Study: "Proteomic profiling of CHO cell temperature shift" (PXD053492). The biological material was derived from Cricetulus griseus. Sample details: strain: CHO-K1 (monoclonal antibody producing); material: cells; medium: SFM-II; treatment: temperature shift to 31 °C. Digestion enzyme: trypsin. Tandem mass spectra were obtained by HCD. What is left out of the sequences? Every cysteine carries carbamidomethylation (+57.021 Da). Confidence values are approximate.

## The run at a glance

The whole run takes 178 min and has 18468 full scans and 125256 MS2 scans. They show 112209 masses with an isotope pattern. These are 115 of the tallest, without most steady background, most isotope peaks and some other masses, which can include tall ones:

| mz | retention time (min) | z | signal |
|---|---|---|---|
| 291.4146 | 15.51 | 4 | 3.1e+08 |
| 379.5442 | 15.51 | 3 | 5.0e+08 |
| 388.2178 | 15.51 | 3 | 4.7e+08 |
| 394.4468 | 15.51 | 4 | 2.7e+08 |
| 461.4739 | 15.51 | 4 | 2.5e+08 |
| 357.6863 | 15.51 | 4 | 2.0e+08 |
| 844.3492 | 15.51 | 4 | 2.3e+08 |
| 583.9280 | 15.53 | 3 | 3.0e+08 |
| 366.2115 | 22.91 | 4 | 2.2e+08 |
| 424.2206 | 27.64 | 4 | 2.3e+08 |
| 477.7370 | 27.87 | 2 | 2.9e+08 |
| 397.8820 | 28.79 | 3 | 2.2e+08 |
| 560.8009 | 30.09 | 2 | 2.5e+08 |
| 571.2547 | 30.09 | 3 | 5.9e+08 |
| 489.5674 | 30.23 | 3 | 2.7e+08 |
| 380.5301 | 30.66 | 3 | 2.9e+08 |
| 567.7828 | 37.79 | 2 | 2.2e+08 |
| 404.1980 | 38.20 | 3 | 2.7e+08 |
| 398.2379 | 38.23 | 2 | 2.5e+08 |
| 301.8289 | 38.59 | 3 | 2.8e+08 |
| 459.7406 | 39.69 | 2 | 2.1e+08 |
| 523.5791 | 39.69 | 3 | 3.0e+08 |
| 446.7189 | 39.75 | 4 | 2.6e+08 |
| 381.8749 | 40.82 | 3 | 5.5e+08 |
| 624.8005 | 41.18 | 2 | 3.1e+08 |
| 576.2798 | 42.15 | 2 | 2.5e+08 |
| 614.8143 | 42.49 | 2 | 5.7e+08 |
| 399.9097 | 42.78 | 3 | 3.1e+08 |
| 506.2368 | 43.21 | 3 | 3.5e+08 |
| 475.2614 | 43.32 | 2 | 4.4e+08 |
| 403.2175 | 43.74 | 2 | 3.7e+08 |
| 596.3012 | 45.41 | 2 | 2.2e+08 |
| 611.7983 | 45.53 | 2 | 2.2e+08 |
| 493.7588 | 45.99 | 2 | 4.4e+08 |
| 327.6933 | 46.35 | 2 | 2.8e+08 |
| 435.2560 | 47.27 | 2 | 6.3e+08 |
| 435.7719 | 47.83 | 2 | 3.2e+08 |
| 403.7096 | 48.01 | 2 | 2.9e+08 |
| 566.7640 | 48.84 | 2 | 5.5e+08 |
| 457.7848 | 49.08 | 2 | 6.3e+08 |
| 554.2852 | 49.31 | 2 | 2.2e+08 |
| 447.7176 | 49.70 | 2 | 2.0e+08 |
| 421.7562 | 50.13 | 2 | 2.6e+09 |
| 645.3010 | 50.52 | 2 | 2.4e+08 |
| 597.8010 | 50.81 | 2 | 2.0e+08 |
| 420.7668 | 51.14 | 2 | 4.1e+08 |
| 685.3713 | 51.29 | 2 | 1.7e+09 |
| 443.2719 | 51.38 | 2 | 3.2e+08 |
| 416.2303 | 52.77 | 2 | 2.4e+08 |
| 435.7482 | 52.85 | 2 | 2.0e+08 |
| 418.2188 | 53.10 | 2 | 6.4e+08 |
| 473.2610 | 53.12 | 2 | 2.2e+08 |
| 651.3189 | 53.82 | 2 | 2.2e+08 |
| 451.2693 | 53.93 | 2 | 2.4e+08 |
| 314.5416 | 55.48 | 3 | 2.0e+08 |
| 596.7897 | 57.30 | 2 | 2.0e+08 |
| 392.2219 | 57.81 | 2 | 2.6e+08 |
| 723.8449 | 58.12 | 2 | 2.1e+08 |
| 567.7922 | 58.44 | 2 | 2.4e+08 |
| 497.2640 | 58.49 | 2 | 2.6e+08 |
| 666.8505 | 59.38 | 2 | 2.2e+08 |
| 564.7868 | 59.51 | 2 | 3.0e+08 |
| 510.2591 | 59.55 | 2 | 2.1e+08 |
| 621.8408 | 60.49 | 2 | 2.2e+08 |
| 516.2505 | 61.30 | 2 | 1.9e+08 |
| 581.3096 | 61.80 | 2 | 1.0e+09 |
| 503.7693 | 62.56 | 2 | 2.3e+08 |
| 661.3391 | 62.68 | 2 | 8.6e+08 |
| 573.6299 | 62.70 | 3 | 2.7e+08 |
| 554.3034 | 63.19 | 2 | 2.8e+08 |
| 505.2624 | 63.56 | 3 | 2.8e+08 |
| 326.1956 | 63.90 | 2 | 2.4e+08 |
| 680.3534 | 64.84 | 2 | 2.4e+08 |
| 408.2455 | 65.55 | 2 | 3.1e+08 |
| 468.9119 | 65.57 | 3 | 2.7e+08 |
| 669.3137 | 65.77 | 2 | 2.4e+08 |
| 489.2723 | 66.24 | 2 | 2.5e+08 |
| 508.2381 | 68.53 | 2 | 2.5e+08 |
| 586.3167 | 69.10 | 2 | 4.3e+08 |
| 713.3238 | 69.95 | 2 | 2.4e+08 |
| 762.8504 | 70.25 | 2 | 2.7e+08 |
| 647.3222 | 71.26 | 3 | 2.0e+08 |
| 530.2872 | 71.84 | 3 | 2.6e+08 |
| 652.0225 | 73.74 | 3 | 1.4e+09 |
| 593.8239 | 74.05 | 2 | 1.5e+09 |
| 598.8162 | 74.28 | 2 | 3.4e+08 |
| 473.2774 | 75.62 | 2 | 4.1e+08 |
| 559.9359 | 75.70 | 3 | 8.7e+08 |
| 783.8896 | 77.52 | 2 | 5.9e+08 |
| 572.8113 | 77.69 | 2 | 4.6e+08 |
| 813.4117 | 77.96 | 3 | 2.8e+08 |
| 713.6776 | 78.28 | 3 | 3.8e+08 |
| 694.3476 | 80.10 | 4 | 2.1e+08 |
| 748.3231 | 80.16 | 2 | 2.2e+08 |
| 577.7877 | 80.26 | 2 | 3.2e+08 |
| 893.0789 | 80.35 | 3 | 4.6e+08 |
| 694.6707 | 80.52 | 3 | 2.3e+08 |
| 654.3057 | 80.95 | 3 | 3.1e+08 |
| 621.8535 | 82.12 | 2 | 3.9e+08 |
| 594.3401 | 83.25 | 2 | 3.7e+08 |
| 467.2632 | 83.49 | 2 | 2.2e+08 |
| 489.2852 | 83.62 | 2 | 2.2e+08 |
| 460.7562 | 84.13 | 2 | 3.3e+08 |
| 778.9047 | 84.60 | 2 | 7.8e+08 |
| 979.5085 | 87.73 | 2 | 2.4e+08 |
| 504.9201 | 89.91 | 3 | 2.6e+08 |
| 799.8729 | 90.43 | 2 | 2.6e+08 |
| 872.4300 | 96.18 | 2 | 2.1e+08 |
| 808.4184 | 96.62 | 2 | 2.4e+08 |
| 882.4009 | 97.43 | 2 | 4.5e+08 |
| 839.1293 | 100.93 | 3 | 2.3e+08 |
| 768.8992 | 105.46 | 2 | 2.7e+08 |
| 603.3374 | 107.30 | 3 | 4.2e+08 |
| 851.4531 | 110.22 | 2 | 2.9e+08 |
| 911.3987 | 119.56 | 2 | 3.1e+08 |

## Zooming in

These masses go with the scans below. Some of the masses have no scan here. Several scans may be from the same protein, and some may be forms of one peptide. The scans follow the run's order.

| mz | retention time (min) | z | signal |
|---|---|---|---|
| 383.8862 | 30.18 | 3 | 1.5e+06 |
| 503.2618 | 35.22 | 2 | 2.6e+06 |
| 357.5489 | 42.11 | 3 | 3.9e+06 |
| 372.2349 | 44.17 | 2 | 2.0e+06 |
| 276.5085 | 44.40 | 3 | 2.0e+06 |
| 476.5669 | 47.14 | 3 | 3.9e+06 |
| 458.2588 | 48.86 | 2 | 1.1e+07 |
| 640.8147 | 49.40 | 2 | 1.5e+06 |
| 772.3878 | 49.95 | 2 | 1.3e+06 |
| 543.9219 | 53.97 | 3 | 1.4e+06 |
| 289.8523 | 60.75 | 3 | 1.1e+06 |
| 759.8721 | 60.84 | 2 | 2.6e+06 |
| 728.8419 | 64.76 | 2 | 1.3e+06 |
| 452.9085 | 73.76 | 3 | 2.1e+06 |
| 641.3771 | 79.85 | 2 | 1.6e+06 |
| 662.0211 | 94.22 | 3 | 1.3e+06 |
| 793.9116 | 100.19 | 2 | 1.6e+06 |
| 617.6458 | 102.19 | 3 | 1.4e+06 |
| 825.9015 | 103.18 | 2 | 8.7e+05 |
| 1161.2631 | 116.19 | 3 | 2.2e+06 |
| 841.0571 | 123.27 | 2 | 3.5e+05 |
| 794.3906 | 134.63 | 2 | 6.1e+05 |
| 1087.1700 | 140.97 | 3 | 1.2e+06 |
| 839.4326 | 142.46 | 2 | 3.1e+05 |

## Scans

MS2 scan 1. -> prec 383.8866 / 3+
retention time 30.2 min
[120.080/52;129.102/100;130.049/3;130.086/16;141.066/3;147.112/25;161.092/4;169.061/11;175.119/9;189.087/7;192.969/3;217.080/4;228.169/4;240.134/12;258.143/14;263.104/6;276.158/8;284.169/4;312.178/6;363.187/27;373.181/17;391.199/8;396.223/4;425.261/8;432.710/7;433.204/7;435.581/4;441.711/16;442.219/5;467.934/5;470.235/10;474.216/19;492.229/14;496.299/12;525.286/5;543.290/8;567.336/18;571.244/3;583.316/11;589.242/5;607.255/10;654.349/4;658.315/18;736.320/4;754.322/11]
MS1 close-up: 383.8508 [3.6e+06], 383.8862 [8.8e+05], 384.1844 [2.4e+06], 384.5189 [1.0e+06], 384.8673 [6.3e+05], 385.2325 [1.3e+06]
Top candidate: RSEPLAALHR (0.99)
Protein: Ubiquitin-like modifier-activating enzyme 6 (Uba6, A0A8C2LMY7)
Annotation:
  567.336 y5+
  373.181 b3+
  496.299 y4+
  583.316 b5+
  470.235 b4+
  175.119 y1+
  425.261 y3+
  312.178 y2+
  654.349 b6+
  284.169 y5++

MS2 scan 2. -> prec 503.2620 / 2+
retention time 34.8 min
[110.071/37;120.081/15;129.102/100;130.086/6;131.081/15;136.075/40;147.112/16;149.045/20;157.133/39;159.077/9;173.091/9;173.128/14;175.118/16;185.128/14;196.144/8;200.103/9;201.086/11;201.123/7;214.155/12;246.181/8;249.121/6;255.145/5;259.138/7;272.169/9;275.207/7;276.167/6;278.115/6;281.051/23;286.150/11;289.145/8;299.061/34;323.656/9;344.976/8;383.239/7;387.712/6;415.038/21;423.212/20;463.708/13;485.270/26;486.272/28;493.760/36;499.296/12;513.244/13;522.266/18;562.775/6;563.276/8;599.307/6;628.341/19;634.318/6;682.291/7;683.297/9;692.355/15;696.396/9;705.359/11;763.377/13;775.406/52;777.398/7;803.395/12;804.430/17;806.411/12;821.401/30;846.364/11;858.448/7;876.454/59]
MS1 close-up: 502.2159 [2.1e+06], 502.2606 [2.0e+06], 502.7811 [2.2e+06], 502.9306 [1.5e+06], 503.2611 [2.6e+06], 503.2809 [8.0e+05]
Top candidate: AIETTDVTR (0.60)
Protein: Ubiquitin carboxyl-terminal hydrolase 47 (Usp47, A0A9J7FV92), if the peptide is right
Annotation:
  157.133 a2+
  821.401 y7+
  175.118 y1+
  692.355 y6+
  185.128 b2+
  803.395 y7-H2O+
  259.138 y2-NH3+
  276.167 y2+

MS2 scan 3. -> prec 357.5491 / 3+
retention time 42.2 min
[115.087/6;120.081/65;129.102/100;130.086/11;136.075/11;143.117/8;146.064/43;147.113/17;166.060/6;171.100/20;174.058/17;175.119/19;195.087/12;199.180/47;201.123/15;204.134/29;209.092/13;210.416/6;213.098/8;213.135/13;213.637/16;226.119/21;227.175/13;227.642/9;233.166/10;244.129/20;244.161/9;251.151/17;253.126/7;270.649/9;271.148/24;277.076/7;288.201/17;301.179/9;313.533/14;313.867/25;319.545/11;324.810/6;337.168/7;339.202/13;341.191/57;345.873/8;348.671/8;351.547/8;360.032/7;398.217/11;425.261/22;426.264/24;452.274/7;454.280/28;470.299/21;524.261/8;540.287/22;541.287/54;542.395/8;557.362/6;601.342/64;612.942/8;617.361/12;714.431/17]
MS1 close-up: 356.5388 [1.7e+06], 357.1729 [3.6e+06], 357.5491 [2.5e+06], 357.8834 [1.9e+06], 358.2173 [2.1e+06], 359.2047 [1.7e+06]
Top candidate: DKIIFLHGK (0.99)
Protein: m7GpppX diphosphatase (Dcps, G3HFJ1)
Annotation:
  129.102 y1-H2O+
  120.081 imm F
  601.342 y5+
  341.191 y3+
  204.134 y2+
  454.280 y4+
  425.261 b7-H2O++
  470.299 b4+
  226.119 b2-H2O+
  171.100 y3++
  244.129 b2+
  147.113 y1+
  714.431 y6+
  339.202 b3-H2O+
  617.361 b5+
  398.217 int. FLH
  130.086 y1-NH3+
  301.179 y5++
  227.642 y4++
  351.547 precursor-H2O+++

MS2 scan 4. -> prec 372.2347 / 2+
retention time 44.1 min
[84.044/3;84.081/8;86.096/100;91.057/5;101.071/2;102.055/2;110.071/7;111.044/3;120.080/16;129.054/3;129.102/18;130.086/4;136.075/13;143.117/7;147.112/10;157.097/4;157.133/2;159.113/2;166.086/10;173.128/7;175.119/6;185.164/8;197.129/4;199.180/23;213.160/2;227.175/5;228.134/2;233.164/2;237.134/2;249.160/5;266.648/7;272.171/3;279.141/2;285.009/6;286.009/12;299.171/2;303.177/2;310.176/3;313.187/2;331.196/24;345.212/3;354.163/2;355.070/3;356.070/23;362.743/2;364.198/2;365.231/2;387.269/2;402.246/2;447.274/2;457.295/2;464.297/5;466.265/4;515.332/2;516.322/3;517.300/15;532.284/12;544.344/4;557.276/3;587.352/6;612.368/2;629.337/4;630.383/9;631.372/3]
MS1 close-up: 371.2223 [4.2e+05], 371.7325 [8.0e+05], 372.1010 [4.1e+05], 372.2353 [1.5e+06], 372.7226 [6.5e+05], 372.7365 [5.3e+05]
Top candidate: LLSVPSK (0.95)
Protein: Ubiquitin carboxyl-terminal hydrolase 47 (Usp47, A0A9J7FV92)
Annotation:
  86.096 imm L/I
  331.196 y3+
  199.180 a2+
  129.102 y1-H2O+
  517.300 y5+
  147.112 y1+
  630.383 y6+
  84.081 imm K-NH3
  227.175 b2+
  197.129 int. VP
  130.086 y1-NH3+
  313.187 y3-H2O+
  612.368 y6-H2O+

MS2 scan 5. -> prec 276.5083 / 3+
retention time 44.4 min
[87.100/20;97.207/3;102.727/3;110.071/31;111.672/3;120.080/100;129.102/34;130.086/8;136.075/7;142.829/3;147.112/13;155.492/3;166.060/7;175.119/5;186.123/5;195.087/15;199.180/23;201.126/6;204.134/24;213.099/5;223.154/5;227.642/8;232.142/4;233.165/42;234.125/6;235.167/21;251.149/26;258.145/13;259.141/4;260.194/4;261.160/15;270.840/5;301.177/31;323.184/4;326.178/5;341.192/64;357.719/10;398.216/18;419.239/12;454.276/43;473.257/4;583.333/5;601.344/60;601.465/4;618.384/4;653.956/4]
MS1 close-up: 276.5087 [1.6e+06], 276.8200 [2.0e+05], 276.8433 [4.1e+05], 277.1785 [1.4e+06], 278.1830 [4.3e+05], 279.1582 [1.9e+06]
Compared with scan 3, the neutral mass is about 243.12 Da lighter. Recurring here: scan 3's y1+, y2+, y3+, y4+, y4++, y5+ and y5++.
Top candidate: IIFLHGK (0.99)
Protein: m7GpppX diphosphatase (Dcps, G3HFJ1)
Annotation:
  120.080 imm F
  341.192 y3+
  601.344 y5+
  454.276 y4+
  233.165 int. IF-CO
  129.102 y1-H2O+
  110.071 imm H
  301.177 y5++
  251.149 int. LH
  204.134 y2+
  199.180 a2+
  398.216 int. FLH
  261.160 int. IF
  195.087 int. HG
  147.112 y1+
  357.719 y6++
  227.642 y4++
  130.086 y1-NH3+
  186.123 y2-H2O+
  223.154 int. LH-CO
  323.184 y3-H2O+

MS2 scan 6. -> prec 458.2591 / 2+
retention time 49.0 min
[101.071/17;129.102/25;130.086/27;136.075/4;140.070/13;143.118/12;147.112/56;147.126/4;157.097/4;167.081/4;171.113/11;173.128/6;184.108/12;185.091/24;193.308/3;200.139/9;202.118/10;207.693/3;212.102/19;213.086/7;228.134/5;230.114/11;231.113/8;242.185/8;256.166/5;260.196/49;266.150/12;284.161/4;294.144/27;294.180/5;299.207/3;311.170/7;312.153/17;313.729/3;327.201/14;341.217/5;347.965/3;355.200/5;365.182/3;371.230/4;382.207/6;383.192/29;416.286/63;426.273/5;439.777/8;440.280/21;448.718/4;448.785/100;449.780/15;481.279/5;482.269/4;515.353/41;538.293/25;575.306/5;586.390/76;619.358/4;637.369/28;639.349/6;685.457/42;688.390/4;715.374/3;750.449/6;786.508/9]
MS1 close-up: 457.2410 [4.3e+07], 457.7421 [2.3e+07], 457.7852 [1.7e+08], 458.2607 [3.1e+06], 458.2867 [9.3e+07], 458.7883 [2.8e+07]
Top candidate: none found

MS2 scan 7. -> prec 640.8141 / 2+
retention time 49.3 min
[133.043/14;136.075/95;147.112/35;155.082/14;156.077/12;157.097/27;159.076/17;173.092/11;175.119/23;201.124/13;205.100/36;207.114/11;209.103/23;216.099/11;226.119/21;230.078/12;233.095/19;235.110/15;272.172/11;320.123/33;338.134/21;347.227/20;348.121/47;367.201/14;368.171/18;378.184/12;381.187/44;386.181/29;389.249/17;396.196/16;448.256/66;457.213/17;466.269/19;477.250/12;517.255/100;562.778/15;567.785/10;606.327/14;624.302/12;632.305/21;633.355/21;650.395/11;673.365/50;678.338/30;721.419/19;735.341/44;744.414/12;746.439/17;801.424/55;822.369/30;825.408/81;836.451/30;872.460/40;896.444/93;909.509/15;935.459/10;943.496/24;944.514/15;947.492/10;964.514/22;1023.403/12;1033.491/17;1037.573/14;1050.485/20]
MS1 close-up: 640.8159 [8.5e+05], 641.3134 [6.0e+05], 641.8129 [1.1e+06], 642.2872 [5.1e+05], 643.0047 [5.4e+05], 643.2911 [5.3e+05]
Top candidate: SSYAAGAPQPGFK (0.99)
Protein: Store-operated calcium entry-associated regulatory factor (A0A8C2N3N4)
Annotation:
  136.075 imm Y
  448.256 y4+
  801.424 y8+
  673.365 y6+
  872.460 y9+
  147.112 y1+
  320.123 b3-H2O+
  943.496 y10+
  226.119 int. GAP
  338.134 b3+
  632.305 precursor-NH3++
Probable second peptide in the scan: TMDISPEQPQH [z=2] - y1+ 156.077, b2+ 233.095, b3+ 348.121, y3+ 381.187, y6+ 735.341, y7+ 822.369, y8+ 935.459, y9+ 1050.485

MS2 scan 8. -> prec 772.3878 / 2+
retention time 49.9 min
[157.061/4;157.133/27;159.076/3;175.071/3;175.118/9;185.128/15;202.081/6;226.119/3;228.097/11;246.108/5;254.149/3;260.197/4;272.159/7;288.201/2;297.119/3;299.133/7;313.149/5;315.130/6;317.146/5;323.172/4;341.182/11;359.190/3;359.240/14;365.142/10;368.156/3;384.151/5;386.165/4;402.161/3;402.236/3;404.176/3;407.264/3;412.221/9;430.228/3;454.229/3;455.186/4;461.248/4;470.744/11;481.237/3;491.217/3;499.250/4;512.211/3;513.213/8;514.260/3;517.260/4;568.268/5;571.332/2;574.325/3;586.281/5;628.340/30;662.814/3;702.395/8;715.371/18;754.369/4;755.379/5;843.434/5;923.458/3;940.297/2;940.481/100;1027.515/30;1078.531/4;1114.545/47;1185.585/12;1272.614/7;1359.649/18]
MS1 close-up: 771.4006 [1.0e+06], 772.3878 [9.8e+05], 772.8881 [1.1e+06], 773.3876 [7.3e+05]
Top candidate: AISSASSPQSPGDALR (0.99)
Protein: Zinc finger RNA-binding protein (Zfr, A0A9J7JD48)
Annotation:
  940.481 y9+
  1114.545 y11+
  628.340 y6+
  1027.515 y10+
  157.133 a2+
  715.371 y7+
  1359.649 y14+
  185.128 b2+
  359.240 y3+
  1185.585 y12+
  470.744 y9++
  341.182 b4-H2O+
  228.097 int. SSA-H2O
  412.221 b5-H2O+
  175.118 y1+
  1272.614 y13+
  272.159 b3+
  586.281 b7-H2O+
  843.434 y8+
  246.108 int. SSA
  313.149 int. SPQ
  499.250 b6-H2O+
  517.260 b6+
  157.061 int. SS-H2O
  454.229 int. PGDAL
  254.149 b3-H2O+
  430.228 b5+
  923.458 y9-NH3+
  402.236 a5+
  159.076 int. SA
  226.119 int. PQ
  175.071 int. SS
  359.190 b4+
  514.260 y10++
  288.201 y2+

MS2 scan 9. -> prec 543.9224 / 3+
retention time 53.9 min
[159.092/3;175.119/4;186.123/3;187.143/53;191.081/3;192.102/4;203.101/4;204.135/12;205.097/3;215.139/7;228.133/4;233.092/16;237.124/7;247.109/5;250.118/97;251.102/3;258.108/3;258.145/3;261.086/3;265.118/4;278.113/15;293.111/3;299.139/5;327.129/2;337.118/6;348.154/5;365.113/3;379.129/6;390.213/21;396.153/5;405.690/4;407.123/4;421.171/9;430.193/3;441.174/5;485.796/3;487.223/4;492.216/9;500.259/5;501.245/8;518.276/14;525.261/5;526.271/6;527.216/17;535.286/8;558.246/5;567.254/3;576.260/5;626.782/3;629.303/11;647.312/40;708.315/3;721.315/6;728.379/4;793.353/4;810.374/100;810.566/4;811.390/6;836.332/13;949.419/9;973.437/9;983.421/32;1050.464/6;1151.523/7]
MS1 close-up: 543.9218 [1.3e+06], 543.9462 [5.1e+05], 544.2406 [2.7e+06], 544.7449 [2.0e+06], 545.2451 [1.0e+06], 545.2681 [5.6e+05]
Top candidate: TIYTTTLDYNCHK (0.99)
Protein: Refilin-B isoform X2 (Rflnb, A0A3L7GM50)
Annotation:
  187.143 a2+
  836.332 y6+
  949.419 y7+
  1151.523 y9+
  215.139 b2+
  721.315 y5+
  1050.464 y8+
  558.246 y4+
  576.260 y9++
  567.254 y9-H2O++
  708.315 y11++
  626.782 y10++
Probable second peptide in the scan: NYYEQWGK [z=2] - y2+ 204.135, b2+ 278.113, y3+ 390.213, b3+ 441.174, y5+ 647.312, y6+ 810.374, y7+ 973.437

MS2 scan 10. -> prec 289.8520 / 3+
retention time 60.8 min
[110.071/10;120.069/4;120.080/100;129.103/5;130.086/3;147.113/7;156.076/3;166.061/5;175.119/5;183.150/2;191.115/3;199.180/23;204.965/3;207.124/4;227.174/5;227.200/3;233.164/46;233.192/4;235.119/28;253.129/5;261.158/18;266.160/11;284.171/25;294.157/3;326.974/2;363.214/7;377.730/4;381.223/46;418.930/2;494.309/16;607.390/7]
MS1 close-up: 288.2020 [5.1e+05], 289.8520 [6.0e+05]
Top candidate: LFLLPHK (0.99)
Protein: FACT complex subunit SSRP1 (Ssrp1, G3HRJ1)
Annotation:
  120.080 imm F
  233.164 a2+
  381.223 y3+
  235.119 int. PH
  284.171 y2+
  199.180 int. LL-CO
  261.158 b2+
  494.309 y4+
  266.160 y2-H2O+
  110.071 imm H
  607.390 y5+
  147.113 y1+
  363.214 y3-H2O+
  227.174 int. LL
  129.103 y1-H2O+
  207.124 int. PH-CO
  377.730 y6++
  130.086 y1-NH3+
  191.115 y3++

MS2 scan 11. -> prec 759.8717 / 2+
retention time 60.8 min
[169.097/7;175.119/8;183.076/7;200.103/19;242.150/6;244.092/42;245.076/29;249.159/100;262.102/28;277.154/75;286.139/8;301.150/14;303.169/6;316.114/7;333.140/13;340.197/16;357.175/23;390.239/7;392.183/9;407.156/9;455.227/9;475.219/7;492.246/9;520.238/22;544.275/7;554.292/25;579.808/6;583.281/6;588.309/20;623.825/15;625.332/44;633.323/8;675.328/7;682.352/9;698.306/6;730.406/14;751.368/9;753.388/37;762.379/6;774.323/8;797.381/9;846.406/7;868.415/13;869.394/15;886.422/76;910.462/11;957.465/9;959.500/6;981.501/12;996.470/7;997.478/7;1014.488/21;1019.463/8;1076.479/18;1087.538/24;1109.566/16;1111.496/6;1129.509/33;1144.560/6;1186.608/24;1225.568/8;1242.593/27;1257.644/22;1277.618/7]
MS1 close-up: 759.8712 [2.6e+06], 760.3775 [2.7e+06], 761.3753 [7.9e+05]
Top candidate: IYLDGAPNKDVAQD (0.99)
Protein: Ubiquitin carboxyl-terminal hydrolase 47 (Usp47, A0A9J7FV92)
Annotation:
  249.159 a2+
  886.422 y8+
  277.154 b2+
  625.332 int. PNKDVA
  244.092 y2-H2O+
  1129.509 y11+
  245.076 y2-NH3+
  262.102 y2+
  1242.593 y12+
  554.292 int. PNKDV
  1186.608 b11+
  1087.538 b10+
  357.175 int. LDGA
  1257.644 b12+
  1014.488 y10+
  200.103 int. AQ
  340.197 int. PNK
  869.394 y8-NH3+
  333.140 y3+
  868.415 y8-H2O+
  751.368 precursor-NH3++
  455.227 int. PNKD
  392.183 int. YLD
  957.465 y9+
  1225.568 y12-NH3+
  286.139 int. LDG
  633.323 b6+
  544.275 b10++
  390.239 b3+
  169.097 int. AP
  675.328 y6+
  997.478 y10-H2O+ 13C
  316.114 y3-NH3+
  996.470 y10-H2O+
  1111.496 y11-H2O+

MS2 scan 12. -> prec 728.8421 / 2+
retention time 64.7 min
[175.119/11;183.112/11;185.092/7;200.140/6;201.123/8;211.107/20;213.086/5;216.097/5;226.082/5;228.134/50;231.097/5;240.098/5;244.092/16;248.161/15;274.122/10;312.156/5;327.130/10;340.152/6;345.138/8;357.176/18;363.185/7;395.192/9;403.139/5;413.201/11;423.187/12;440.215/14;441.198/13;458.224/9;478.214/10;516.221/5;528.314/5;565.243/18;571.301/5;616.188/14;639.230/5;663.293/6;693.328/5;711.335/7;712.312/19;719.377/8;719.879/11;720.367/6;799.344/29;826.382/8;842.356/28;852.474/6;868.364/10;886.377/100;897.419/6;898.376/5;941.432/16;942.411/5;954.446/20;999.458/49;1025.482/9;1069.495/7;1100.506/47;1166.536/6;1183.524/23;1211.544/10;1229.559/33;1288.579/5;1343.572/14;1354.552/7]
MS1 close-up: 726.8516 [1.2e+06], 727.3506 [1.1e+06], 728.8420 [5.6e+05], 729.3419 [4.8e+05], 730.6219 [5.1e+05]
Top candidate: LNETLSSFSDDTK (0.99)
Protein: Ubiquitin carboxyl-terminal hydrolase 47 (Usp47, A0A9J7FV92)
Annotation:
  886.377 y8+
  228.134 b2+
  999.458 y9+
  1100.506 y10+
  1229.559 y11+
  799.344 y7+
  211.107 b2-NH3+
  712.312 y6+
  357.176 b3+
  565.243 y5+
  244.092 int. NE
  248.161 y2+
  440.215 b4-H2O+
  441.198 b4-NH3+
  183.112 int. LS-H2O
  1211.544 y11-H2O+
  478.214 y4+
  327.130 int. NET-H2O
  868.364 y8-H2O+
  458.224 b4+
  345.138 int. NET
  201.123 int. LS
  363.185 y3+
  663.293 y12-H2O++
  340.152 b3-NH3+
  200.140 a2+
  216.097 int. NE-CO
  226.082 int. NE-H2O
  231.097 int. ET
  213.086 int. ET-H2O
  571.301 b5+

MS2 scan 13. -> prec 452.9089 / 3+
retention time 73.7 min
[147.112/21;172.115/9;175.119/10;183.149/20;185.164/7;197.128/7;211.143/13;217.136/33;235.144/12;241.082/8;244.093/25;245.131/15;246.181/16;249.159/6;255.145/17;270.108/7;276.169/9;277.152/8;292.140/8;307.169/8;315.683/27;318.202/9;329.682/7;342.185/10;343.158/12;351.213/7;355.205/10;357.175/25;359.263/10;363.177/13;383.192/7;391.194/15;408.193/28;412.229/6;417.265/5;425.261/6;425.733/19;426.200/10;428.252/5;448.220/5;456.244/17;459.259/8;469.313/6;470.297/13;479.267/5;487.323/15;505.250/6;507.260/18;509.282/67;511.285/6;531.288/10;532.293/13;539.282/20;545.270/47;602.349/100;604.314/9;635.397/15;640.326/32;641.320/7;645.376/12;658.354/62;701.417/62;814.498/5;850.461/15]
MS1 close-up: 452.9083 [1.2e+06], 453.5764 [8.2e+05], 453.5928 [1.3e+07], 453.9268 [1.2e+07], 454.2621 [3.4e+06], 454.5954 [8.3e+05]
Top candidate: MLYVPIMPGHAK (0.99)
Protein: Ubiquitin-like modifier-activating enzyme 6 (Uba6, A0A8C2LMY7)
Annotation:
  509.282 y5+
  217.136 a2+
  640.326 y6+
  408.193 b3+
  147.112 y1+
  425.733 y8++
  507.260 b4+
  255.145 y5++
  245.131 b2+
  850.461 y8+
  363.177 int. PGHA
  342.185 int. PIM
  355.205 y3+
  604.314 b5+
  292.140 int. PGH
  412.229 y4+
  479.267 a4+
Probable second peptide in the scan: FKDPGLVDQLVK [z=3] - y2+ 246.181, b2+ 276.169, y3+ 359.263, b3+ 391.194, y4+ 487.323, b5+ 545.270, y5+ 602.349, b6+ 658.354, y6+ 701.417, y7+ 814.498

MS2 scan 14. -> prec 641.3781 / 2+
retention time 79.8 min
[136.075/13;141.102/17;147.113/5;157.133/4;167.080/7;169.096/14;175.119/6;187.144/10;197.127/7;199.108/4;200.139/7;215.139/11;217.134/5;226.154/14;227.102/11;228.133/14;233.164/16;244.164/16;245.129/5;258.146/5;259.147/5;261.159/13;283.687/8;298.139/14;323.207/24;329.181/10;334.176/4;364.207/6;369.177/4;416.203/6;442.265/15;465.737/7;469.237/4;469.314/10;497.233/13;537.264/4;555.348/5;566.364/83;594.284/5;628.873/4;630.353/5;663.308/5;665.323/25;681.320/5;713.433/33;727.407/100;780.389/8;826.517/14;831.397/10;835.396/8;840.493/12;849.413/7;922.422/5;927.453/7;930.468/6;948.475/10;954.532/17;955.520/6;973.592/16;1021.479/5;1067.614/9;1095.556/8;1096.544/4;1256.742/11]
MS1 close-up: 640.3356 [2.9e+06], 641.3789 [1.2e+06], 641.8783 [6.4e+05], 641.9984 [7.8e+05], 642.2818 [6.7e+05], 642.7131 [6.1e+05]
Top candidate: ITLNLPASTPVR (0.99)
Protein: Ubiquitin carboxyl-terminal hydrolase 47 (Usp47, A0A9J7FV92)
Annotation:
  727.407 y7+
  954.532 y9+
  442.265 b4+
  840.493 y8+
  215.139 b2+
  187.144 a2+
  329.181 int. TLN
  1067.614 y10+
  197.127 b2-H2O+
  364.207 y7++
  175.119 y1+
  630.353 y6+
  555.348 b5+

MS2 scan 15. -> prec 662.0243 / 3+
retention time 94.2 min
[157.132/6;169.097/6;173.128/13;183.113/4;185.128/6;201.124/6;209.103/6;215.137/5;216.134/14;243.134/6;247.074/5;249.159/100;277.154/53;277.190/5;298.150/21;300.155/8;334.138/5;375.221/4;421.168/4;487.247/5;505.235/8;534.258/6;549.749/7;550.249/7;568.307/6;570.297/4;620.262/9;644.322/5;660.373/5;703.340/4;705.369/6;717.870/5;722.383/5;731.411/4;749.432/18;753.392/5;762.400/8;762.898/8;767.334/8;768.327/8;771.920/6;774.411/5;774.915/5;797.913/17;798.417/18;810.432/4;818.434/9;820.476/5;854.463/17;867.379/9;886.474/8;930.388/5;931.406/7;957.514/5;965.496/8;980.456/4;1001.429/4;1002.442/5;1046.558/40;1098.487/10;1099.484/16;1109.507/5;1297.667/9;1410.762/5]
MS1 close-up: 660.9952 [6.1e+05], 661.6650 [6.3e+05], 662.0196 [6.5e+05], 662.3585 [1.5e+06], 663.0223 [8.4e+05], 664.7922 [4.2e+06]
Top candidate: YLIADFSKPEAPLQIHAA (0.90)
Protein: Ubiquitin-like modifier-activating enzyme 6 (Uba6, A0A8C2LMY7)
Annotation:
  249.159 a2+
  277.154 b2+
  1046.558 y10+
  298.150 y3+
  798.417 y15++ 13C
  749.432 y7+
  854.463 y16++
  797.913 y15++
  216.134 int. SK
  762.898 y14++ 13C
  300.155 int. IAD
  762.400 y14++
  705.369 b6-H2O+
  169.097 int. AP
  209.103 int. HA
  157.132 int. IA-CO
  185.128 int. IA
  820.476 y8+
  753.392 y14-H2O++
  334.138 int. ADF
  375.221 y7++

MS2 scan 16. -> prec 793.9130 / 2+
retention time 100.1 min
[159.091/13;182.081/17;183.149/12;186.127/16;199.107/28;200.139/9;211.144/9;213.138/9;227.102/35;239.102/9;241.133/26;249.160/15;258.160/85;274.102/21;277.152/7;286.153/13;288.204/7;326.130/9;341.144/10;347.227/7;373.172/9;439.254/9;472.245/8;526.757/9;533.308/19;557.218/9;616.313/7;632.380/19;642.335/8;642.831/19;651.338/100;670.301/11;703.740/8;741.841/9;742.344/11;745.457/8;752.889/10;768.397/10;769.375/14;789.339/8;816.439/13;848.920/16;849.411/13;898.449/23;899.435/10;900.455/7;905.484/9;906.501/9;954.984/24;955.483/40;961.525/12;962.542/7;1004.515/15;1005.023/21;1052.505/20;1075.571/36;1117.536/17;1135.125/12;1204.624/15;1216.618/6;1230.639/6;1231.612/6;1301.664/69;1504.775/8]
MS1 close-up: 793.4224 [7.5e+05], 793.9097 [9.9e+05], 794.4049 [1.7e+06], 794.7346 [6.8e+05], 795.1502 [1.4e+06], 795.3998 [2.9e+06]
Top candidate: WVPENSEIVWSIK (0.99)
Protein: AP-1 complex subunit mu-1-like protein (H671_1g1642, A0A061IMF9)
Annotation:
  651.338 y11++
  258.160 a2+
  1301.664 y11+
  1075.571 y9+
  632.380 y5+
  533.308 y4+
  642.831 y11-NH3++
  1204.624 y10+
  159.091 imm W
  286.153 b2+
  961.525 y8+
  670.301 int. PENSEI
  341.144 int. PEN
  557.218 int. PENSE
  745.457 y6+
  642.335 y11-H2O++
  347.227 y3+

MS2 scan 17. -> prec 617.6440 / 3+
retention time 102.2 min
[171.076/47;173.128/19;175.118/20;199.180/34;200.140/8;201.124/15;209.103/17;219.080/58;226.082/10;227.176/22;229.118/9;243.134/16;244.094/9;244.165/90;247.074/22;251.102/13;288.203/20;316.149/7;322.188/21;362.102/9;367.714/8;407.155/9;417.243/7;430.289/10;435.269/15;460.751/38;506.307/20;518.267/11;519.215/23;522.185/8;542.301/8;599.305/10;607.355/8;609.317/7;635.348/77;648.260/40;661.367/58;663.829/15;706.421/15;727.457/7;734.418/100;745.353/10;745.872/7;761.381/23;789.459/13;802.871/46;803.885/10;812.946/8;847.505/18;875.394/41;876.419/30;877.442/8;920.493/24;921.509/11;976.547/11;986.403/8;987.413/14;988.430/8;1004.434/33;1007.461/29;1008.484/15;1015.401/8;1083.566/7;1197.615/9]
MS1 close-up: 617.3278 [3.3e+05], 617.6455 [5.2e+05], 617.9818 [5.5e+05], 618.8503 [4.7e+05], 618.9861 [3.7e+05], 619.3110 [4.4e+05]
Top candidate: AHLLAEVIENLECDPK (0.99)
Protein: m7GpppX diphosphatase (Dcps, G3HFJ1)
Annotation:
  734.418 b7+
  244.165 y2+
  635.348 b6+
  875.394 y7+
  648.260 y5+
  1004.434 y8+
  519.215 y4+
  322.188 b3+
  506.307 b5+
  847.505 b8+
  209.103 b2+
  435.269 b4+
  706.421 a7+
  987.413 y8-NH3+
  976.547 b9+
  607.355 a6+
  367.714 b7++

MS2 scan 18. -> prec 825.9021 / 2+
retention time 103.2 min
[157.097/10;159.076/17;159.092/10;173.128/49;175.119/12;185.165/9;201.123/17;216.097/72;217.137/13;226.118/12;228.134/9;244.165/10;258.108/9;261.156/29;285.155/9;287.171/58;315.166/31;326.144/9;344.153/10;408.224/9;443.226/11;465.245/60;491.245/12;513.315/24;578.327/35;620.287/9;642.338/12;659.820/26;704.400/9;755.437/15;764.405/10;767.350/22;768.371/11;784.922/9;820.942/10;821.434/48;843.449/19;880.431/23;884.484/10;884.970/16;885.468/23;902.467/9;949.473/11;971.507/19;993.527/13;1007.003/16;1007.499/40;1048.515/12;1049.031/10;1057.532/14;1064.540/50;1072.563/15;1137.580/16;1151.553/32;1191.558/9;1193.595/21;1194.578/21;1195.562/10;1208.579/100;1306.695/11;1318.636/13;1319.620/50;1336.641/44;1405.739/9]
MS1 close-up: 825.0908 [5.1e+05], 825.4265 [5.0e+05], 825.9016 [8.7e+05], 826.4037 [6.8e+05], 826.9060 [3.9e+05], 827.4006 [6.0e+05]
Top candidate: SAGVQGSGWGWLGFNK (0.99)
Protein: Superoxide dismutase (Sod2, A0A9J7JGJ2)
Annotation:
  1208.579 y11+
  216.097 b3+
  465.245 y4+
  287.171 a4+
  1064.540 y9+
  1319.620 y12-NH3+
  821.434 y7+
  1336.641 y12+
  1007.499 y8+
  578.327 y5+
  1151.553 y10+
  315.166 b4+
  261.156 y2+
  659.820 y12-H2O++
  159.076 b2+
  1318.636 y12-H2O+
  443.226 b5+
  157.097 int. GV
  159.092 imm W
  764.405 y6+
  1191.558 y11-NH3+
  285.155 int. GVQ
  228.134 int. VQ
  408.224 y3+

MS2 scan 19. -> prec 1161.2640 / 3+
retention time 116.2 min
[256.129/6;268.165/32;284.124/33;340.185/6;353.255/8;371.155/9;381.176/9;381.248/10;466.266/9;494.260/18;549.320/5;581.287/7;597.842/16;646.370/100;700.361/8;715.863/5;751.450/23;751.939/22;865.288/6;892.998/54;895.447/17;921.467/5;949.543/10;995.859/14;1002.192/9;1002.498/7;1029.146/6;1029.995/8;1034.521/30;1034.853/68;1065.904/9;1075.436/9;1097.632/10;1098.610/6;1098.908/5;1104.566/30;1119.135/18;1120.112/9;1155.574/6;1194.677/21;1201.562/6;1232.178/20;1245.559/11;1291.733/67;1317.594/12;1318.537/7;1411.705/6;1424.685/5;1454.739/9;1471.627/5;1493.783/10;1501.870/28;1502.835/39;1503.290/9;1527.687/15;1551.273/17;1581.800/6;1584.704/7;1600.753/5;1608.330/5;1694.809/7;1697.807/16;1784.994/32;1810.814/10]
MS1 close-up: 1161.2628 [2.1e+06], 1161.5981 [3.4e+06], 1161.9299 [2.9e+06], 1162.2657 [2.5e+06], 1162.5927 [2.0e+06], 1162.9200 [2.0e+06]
Top candidate: GIPLPTGDTS[Phospho]PEPELLPGEPLPPPKEVINGNVK (0.80)
Protein: Eukaryotic translation initiation factor 3 subunit G (Eif3g, G3H6E1), if the peptide is right
Annotation:
  646.370 y12++
  1291.733 y12+
  892.998 y17++
  284.124 int. PGE
  1784.994 y17+
  268.165 b3+
  1104.566 y31+++
  1501.870 y14+
  751.450 y14++
  1194.677 y11+
  1232.178 y23++
  494.260 int. PGEPL
  1119.135 y21++
  1551.273 y29++
  1697.807 b16+
  597.842 y11++
  1245.559 b12+
  1097.632 y10+
  949.543 y18++
  381.248 b4+
  371.155 int. PTGD
  381.176 int. PGEP
  466.266 int. PLPTG
  353.255 a4+
  1584.704 b15+
  256.129 int. PTG
  340.185 int. PEL
  1155.574 precursor-NH3+++
  549.320 y10++
  1471.627 b14+
  921.467 b10-H3PO4+

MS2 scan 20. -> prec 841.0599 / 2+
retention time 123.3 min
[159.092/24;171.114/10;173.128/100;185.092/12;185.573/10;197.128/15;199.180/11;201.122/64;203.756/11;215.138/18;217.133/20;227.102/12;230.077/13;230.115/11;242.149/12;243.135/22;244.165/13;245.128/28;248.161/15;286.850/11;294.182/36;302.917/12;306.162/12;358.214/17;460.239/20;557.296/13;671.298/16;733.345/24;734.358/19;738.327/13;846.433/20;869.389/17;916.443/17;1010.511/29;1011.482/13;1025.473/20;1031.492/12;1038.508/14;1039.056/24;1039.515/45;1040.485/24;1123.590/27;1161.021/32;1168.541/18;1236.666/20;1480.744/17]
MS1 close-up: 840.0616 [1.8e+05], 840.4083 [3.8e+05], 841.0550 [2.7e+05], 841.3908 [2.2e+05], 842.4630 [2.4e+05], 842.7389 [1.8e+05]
Top candidate: none found

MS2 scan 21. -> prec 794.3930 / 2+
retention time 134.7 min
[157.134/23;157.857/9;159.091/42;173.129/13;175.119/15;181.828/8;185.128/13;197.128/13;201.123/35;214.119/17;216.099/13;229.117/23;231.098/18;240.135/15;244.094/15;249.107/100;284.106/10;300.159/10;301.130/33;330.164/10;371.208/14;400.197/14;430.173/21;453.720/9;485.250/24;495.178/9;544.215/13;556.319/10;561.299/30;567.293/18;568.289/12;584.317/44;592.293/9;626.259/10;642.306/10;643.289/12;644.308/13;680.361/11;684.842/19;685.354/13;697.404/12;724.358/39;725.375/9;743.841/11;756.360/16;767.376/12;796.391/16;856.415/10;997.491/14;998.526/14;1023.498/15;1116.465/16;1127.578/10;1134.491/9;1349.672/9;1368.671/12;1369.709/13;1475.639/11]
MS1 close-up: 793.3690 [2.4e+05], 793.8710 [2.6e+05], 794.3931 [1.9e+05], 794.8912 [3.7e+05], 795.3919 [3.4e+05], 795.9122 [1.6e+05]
Top candidate: AIWNVINWENVTE (0.99)
Protein: Superoxide dismutase (Sod2, A0A9J7JGJ2)
Annotation:
  249.107 y2+
  584.317 b5+
  159.091 imm W
  485.250 b4+
  157.134 a2+
  430.173 int. NWE
  231.098 y2-H2O+
  567.293 b5-NH3+
  400.197 int. WNV
  371.208 b3+
  544.215 int. NWEN
  185.128 b2+
  697.404 b6+
  556.319 a5+
  330.164 y3-H2O+

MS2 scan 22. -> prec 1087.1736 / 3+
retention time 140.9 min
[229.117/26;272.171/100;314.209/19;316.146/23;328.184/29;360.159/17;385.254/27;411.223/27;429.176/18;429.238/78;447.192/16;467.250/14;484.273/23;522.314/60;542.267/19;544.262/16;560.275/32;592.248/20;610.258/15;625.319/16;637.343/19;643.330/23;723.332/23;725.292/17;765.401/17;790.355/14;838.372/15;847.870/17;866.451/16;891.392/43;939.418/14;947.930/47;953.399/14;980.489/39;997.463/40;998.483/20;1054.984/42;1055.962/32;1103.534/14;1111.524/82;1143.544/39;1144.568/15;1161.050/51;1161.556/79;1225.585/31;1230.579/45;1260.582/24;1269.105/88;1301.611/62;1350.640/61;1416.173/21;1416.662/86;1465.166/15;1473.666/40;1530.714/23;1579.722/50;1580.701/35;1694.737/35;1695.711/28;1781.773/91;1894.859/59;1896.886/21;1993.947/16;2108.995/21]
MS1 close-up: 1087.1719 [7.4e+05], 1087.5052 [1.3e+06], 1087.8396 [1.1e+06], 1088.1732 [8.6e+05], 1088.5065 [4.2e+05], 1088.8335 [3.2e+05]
Top candidate: SLIDMYSEVLDVLSDYDASYNTQDHLPR (0.99)
Protein: Dynamin-like GTPase OPA1, mitochondrial (Opa1, A0A9J7FY79)
Annotation:
  272.171 y2+
  1781.773 y15+
  1269.105 y22++
  1416.662 y12+
  1111.524 y19++
  1161.556 y20++ 13C
  429.238 b4+
  1301.611 y11+
  1350.640 y23++
  522.314 y4+
  1894.859 y16+
  1161.050 y20++
  1579.722 y13+
  947.930 y16++
  1230.579 y10+
  891.392 y15++
  1054.984 y18++
  1473.666 y25++
  997.463 y17++
  1143.544 y9+
  980.489 y8+
  1694.737 y14+
  560.275 b5+
  1225.585 y21++
  328.184 int. VLD
  411.223 b4-H2O+
  385.254 y3+
  229.117 int. ID
  1260.582 y22-NH3++
  723.332 b6+
  1416.173 y24++
  637.343 y5+
  314.209 b3+
  542.267 b5-H2O+
  847.870 y14++
  765.401 y6+
  360.159 int. IDM
  1993.947 y17+
  866.451 y7+
  1465.166 y25-NH3++
  790.355 y13++
  939.418 b8+

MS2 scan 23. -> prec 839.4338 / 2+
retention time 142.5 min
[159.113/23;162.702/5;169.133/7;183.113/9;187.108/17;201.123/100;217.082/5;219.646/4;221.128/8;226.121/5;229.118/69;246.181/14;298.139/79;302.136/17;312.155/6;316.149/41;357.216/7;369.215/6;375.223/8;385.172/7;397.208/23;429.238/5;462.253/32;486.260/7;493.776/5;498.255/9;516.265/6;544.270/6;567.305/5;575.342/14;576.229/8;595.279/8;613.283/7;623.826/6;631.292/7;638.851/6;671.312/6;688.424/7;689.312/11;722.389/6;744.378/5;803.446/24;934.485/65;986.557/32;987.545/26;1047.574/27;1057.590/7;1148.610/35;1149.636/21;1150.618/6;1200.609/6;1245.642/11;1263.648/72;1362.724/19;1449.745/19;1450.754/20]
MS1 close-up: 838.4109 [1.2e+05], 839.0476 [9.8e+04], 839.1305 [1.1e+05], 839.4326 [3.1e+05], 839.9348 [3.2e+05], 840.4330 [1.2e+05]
Top candidate: DLSVDTLMDILSEVK (0.99)
Protein: Ubiquitin-like modifier-activating enzyme 6 (Uba6, A0A8C2LMY7)
Annotation:
  201.123 a2+
  298.139 b3-H2O+
  1263.648 y11+
  229.118 b2+
  934.485 y8+
  316.149 b3+
  1148.610 y10+
  462.253 y4+
  1047.574 y9+
  803.446 y7+
  159.113 int. SV-CO
  397.208 b4-H2O+
  1450.754 y13+ 13C
  1449.745 y13+
  1362.724 y12+
  302.136 int. SVD
  187.108 int. SV
  575.342 y5+
  246.181 y2+
  1245.642 y11-H2O+
  375.223 y3+
  688.424 y6+
  631.292 b6+
  613.283 b6-H2O+
  357.216 y3-H2O+
  744.378 b7+
  217.082 int. DT

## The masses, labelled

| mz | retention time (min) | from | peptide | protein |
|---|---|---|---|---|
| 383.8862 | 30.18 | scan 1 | RSEPLAALHR | Uba6 |
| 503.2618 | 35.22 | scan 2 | AIETTDVTR (uncertain) | Usp47, if the peptide is right |
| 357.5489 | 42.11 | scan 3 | DKIIFLHGK | Dcps |
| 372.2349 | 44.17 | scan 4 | LLSVPSK | Usp47 |
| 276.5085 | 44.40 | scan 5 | IIFLHGK | Dcps |
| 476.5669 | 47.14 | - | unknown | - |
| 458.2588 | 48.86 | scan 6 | unknown | - |
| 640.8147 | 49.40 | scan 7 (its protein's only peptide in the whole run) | SSYAAGAPQPGFK | Store-operated calcium entry-associated regulatory factor (A0A8C2N3N4) (rests on one peptide) |
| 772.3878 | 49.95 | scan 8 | AISSASSPQSPGDALR | Zfr |
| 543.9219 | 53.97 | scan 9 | TIYTTTLDYNCHK | Rflnb |
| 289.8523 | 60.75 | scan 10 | LFLLPHK | Ssrp1 |
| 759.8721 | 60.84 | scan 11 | IYLDGAPNKDVAQD | Usp47 |
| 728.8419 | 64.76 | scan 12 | LNETLSSFSDDTK | Usp47 |
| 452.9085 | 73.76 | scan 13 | MLYVPIMPGHAK | Uba6 |
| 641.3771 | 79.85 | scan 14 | ITLNLPASTPVR | Usp47 |
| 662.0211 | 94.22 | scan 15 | YLIADFSKPEAPLQIHAA | Uba6 |
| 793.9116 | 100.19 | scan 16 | WVPENSEIVWSIK | AP-1 complex subunit mu-1-like protein (A0A061IMF9) |
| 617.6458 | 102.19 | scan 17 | AHLLAEVIENLECDPK | Dcps |
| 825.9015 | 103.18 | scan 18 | SAGVQGSGWGWLGFNK | Sod2 |
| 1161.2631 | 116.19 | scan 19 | GIPLPTGDTS[Phospho]PEPELLPGEPLPPPKEVINGNVK (uncertain) | Eif3g, if the peptide is right |
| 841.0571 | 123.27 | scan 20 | unknown | - |
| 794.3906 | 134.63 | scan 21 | AIWNVINWENVTE | Sod2 |
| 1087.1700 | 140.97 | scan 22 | SLIDMYSEVLDVLSDYDASYNTQDHLPR | Opa1 |
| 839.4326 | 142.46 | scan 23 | DLSVDTLMDILSEVK | Uba6 |

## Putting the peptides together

- Scans 1, 13, 15 and 23: 4 peptides of Ubiquitin-like modifier-activating enzyme 6 (Uba6, A0A8C2LMY7). These scans cover residues 3-12, 311-328, 777-791 and 992-1003 of its 1053 residues.
- Scans 3, 5 and 17: 3 peptides of m7GpppX diphosphatase (Dcps, G3HFJ1). These scans cover residues 58-66 and 294-309 of its 339 residues.
- Scans 4, 11, 12 and 14: 4 peptides of Ubiquitin carboxyl-terminal hydrolase 47 (Usp47, A0A9J7FV92). These scans cover residues 40-51, 773-779, 1097-1109 and 1362-1375 of its 1375 residues. Scan 2 may belong here too.
- Scans 18 and 21: 2 peptides of Superoxide dismutase (Sod2, A0A9J7JGJ2). These scans cover residues 139-154 and 203-215 of its 222 residues.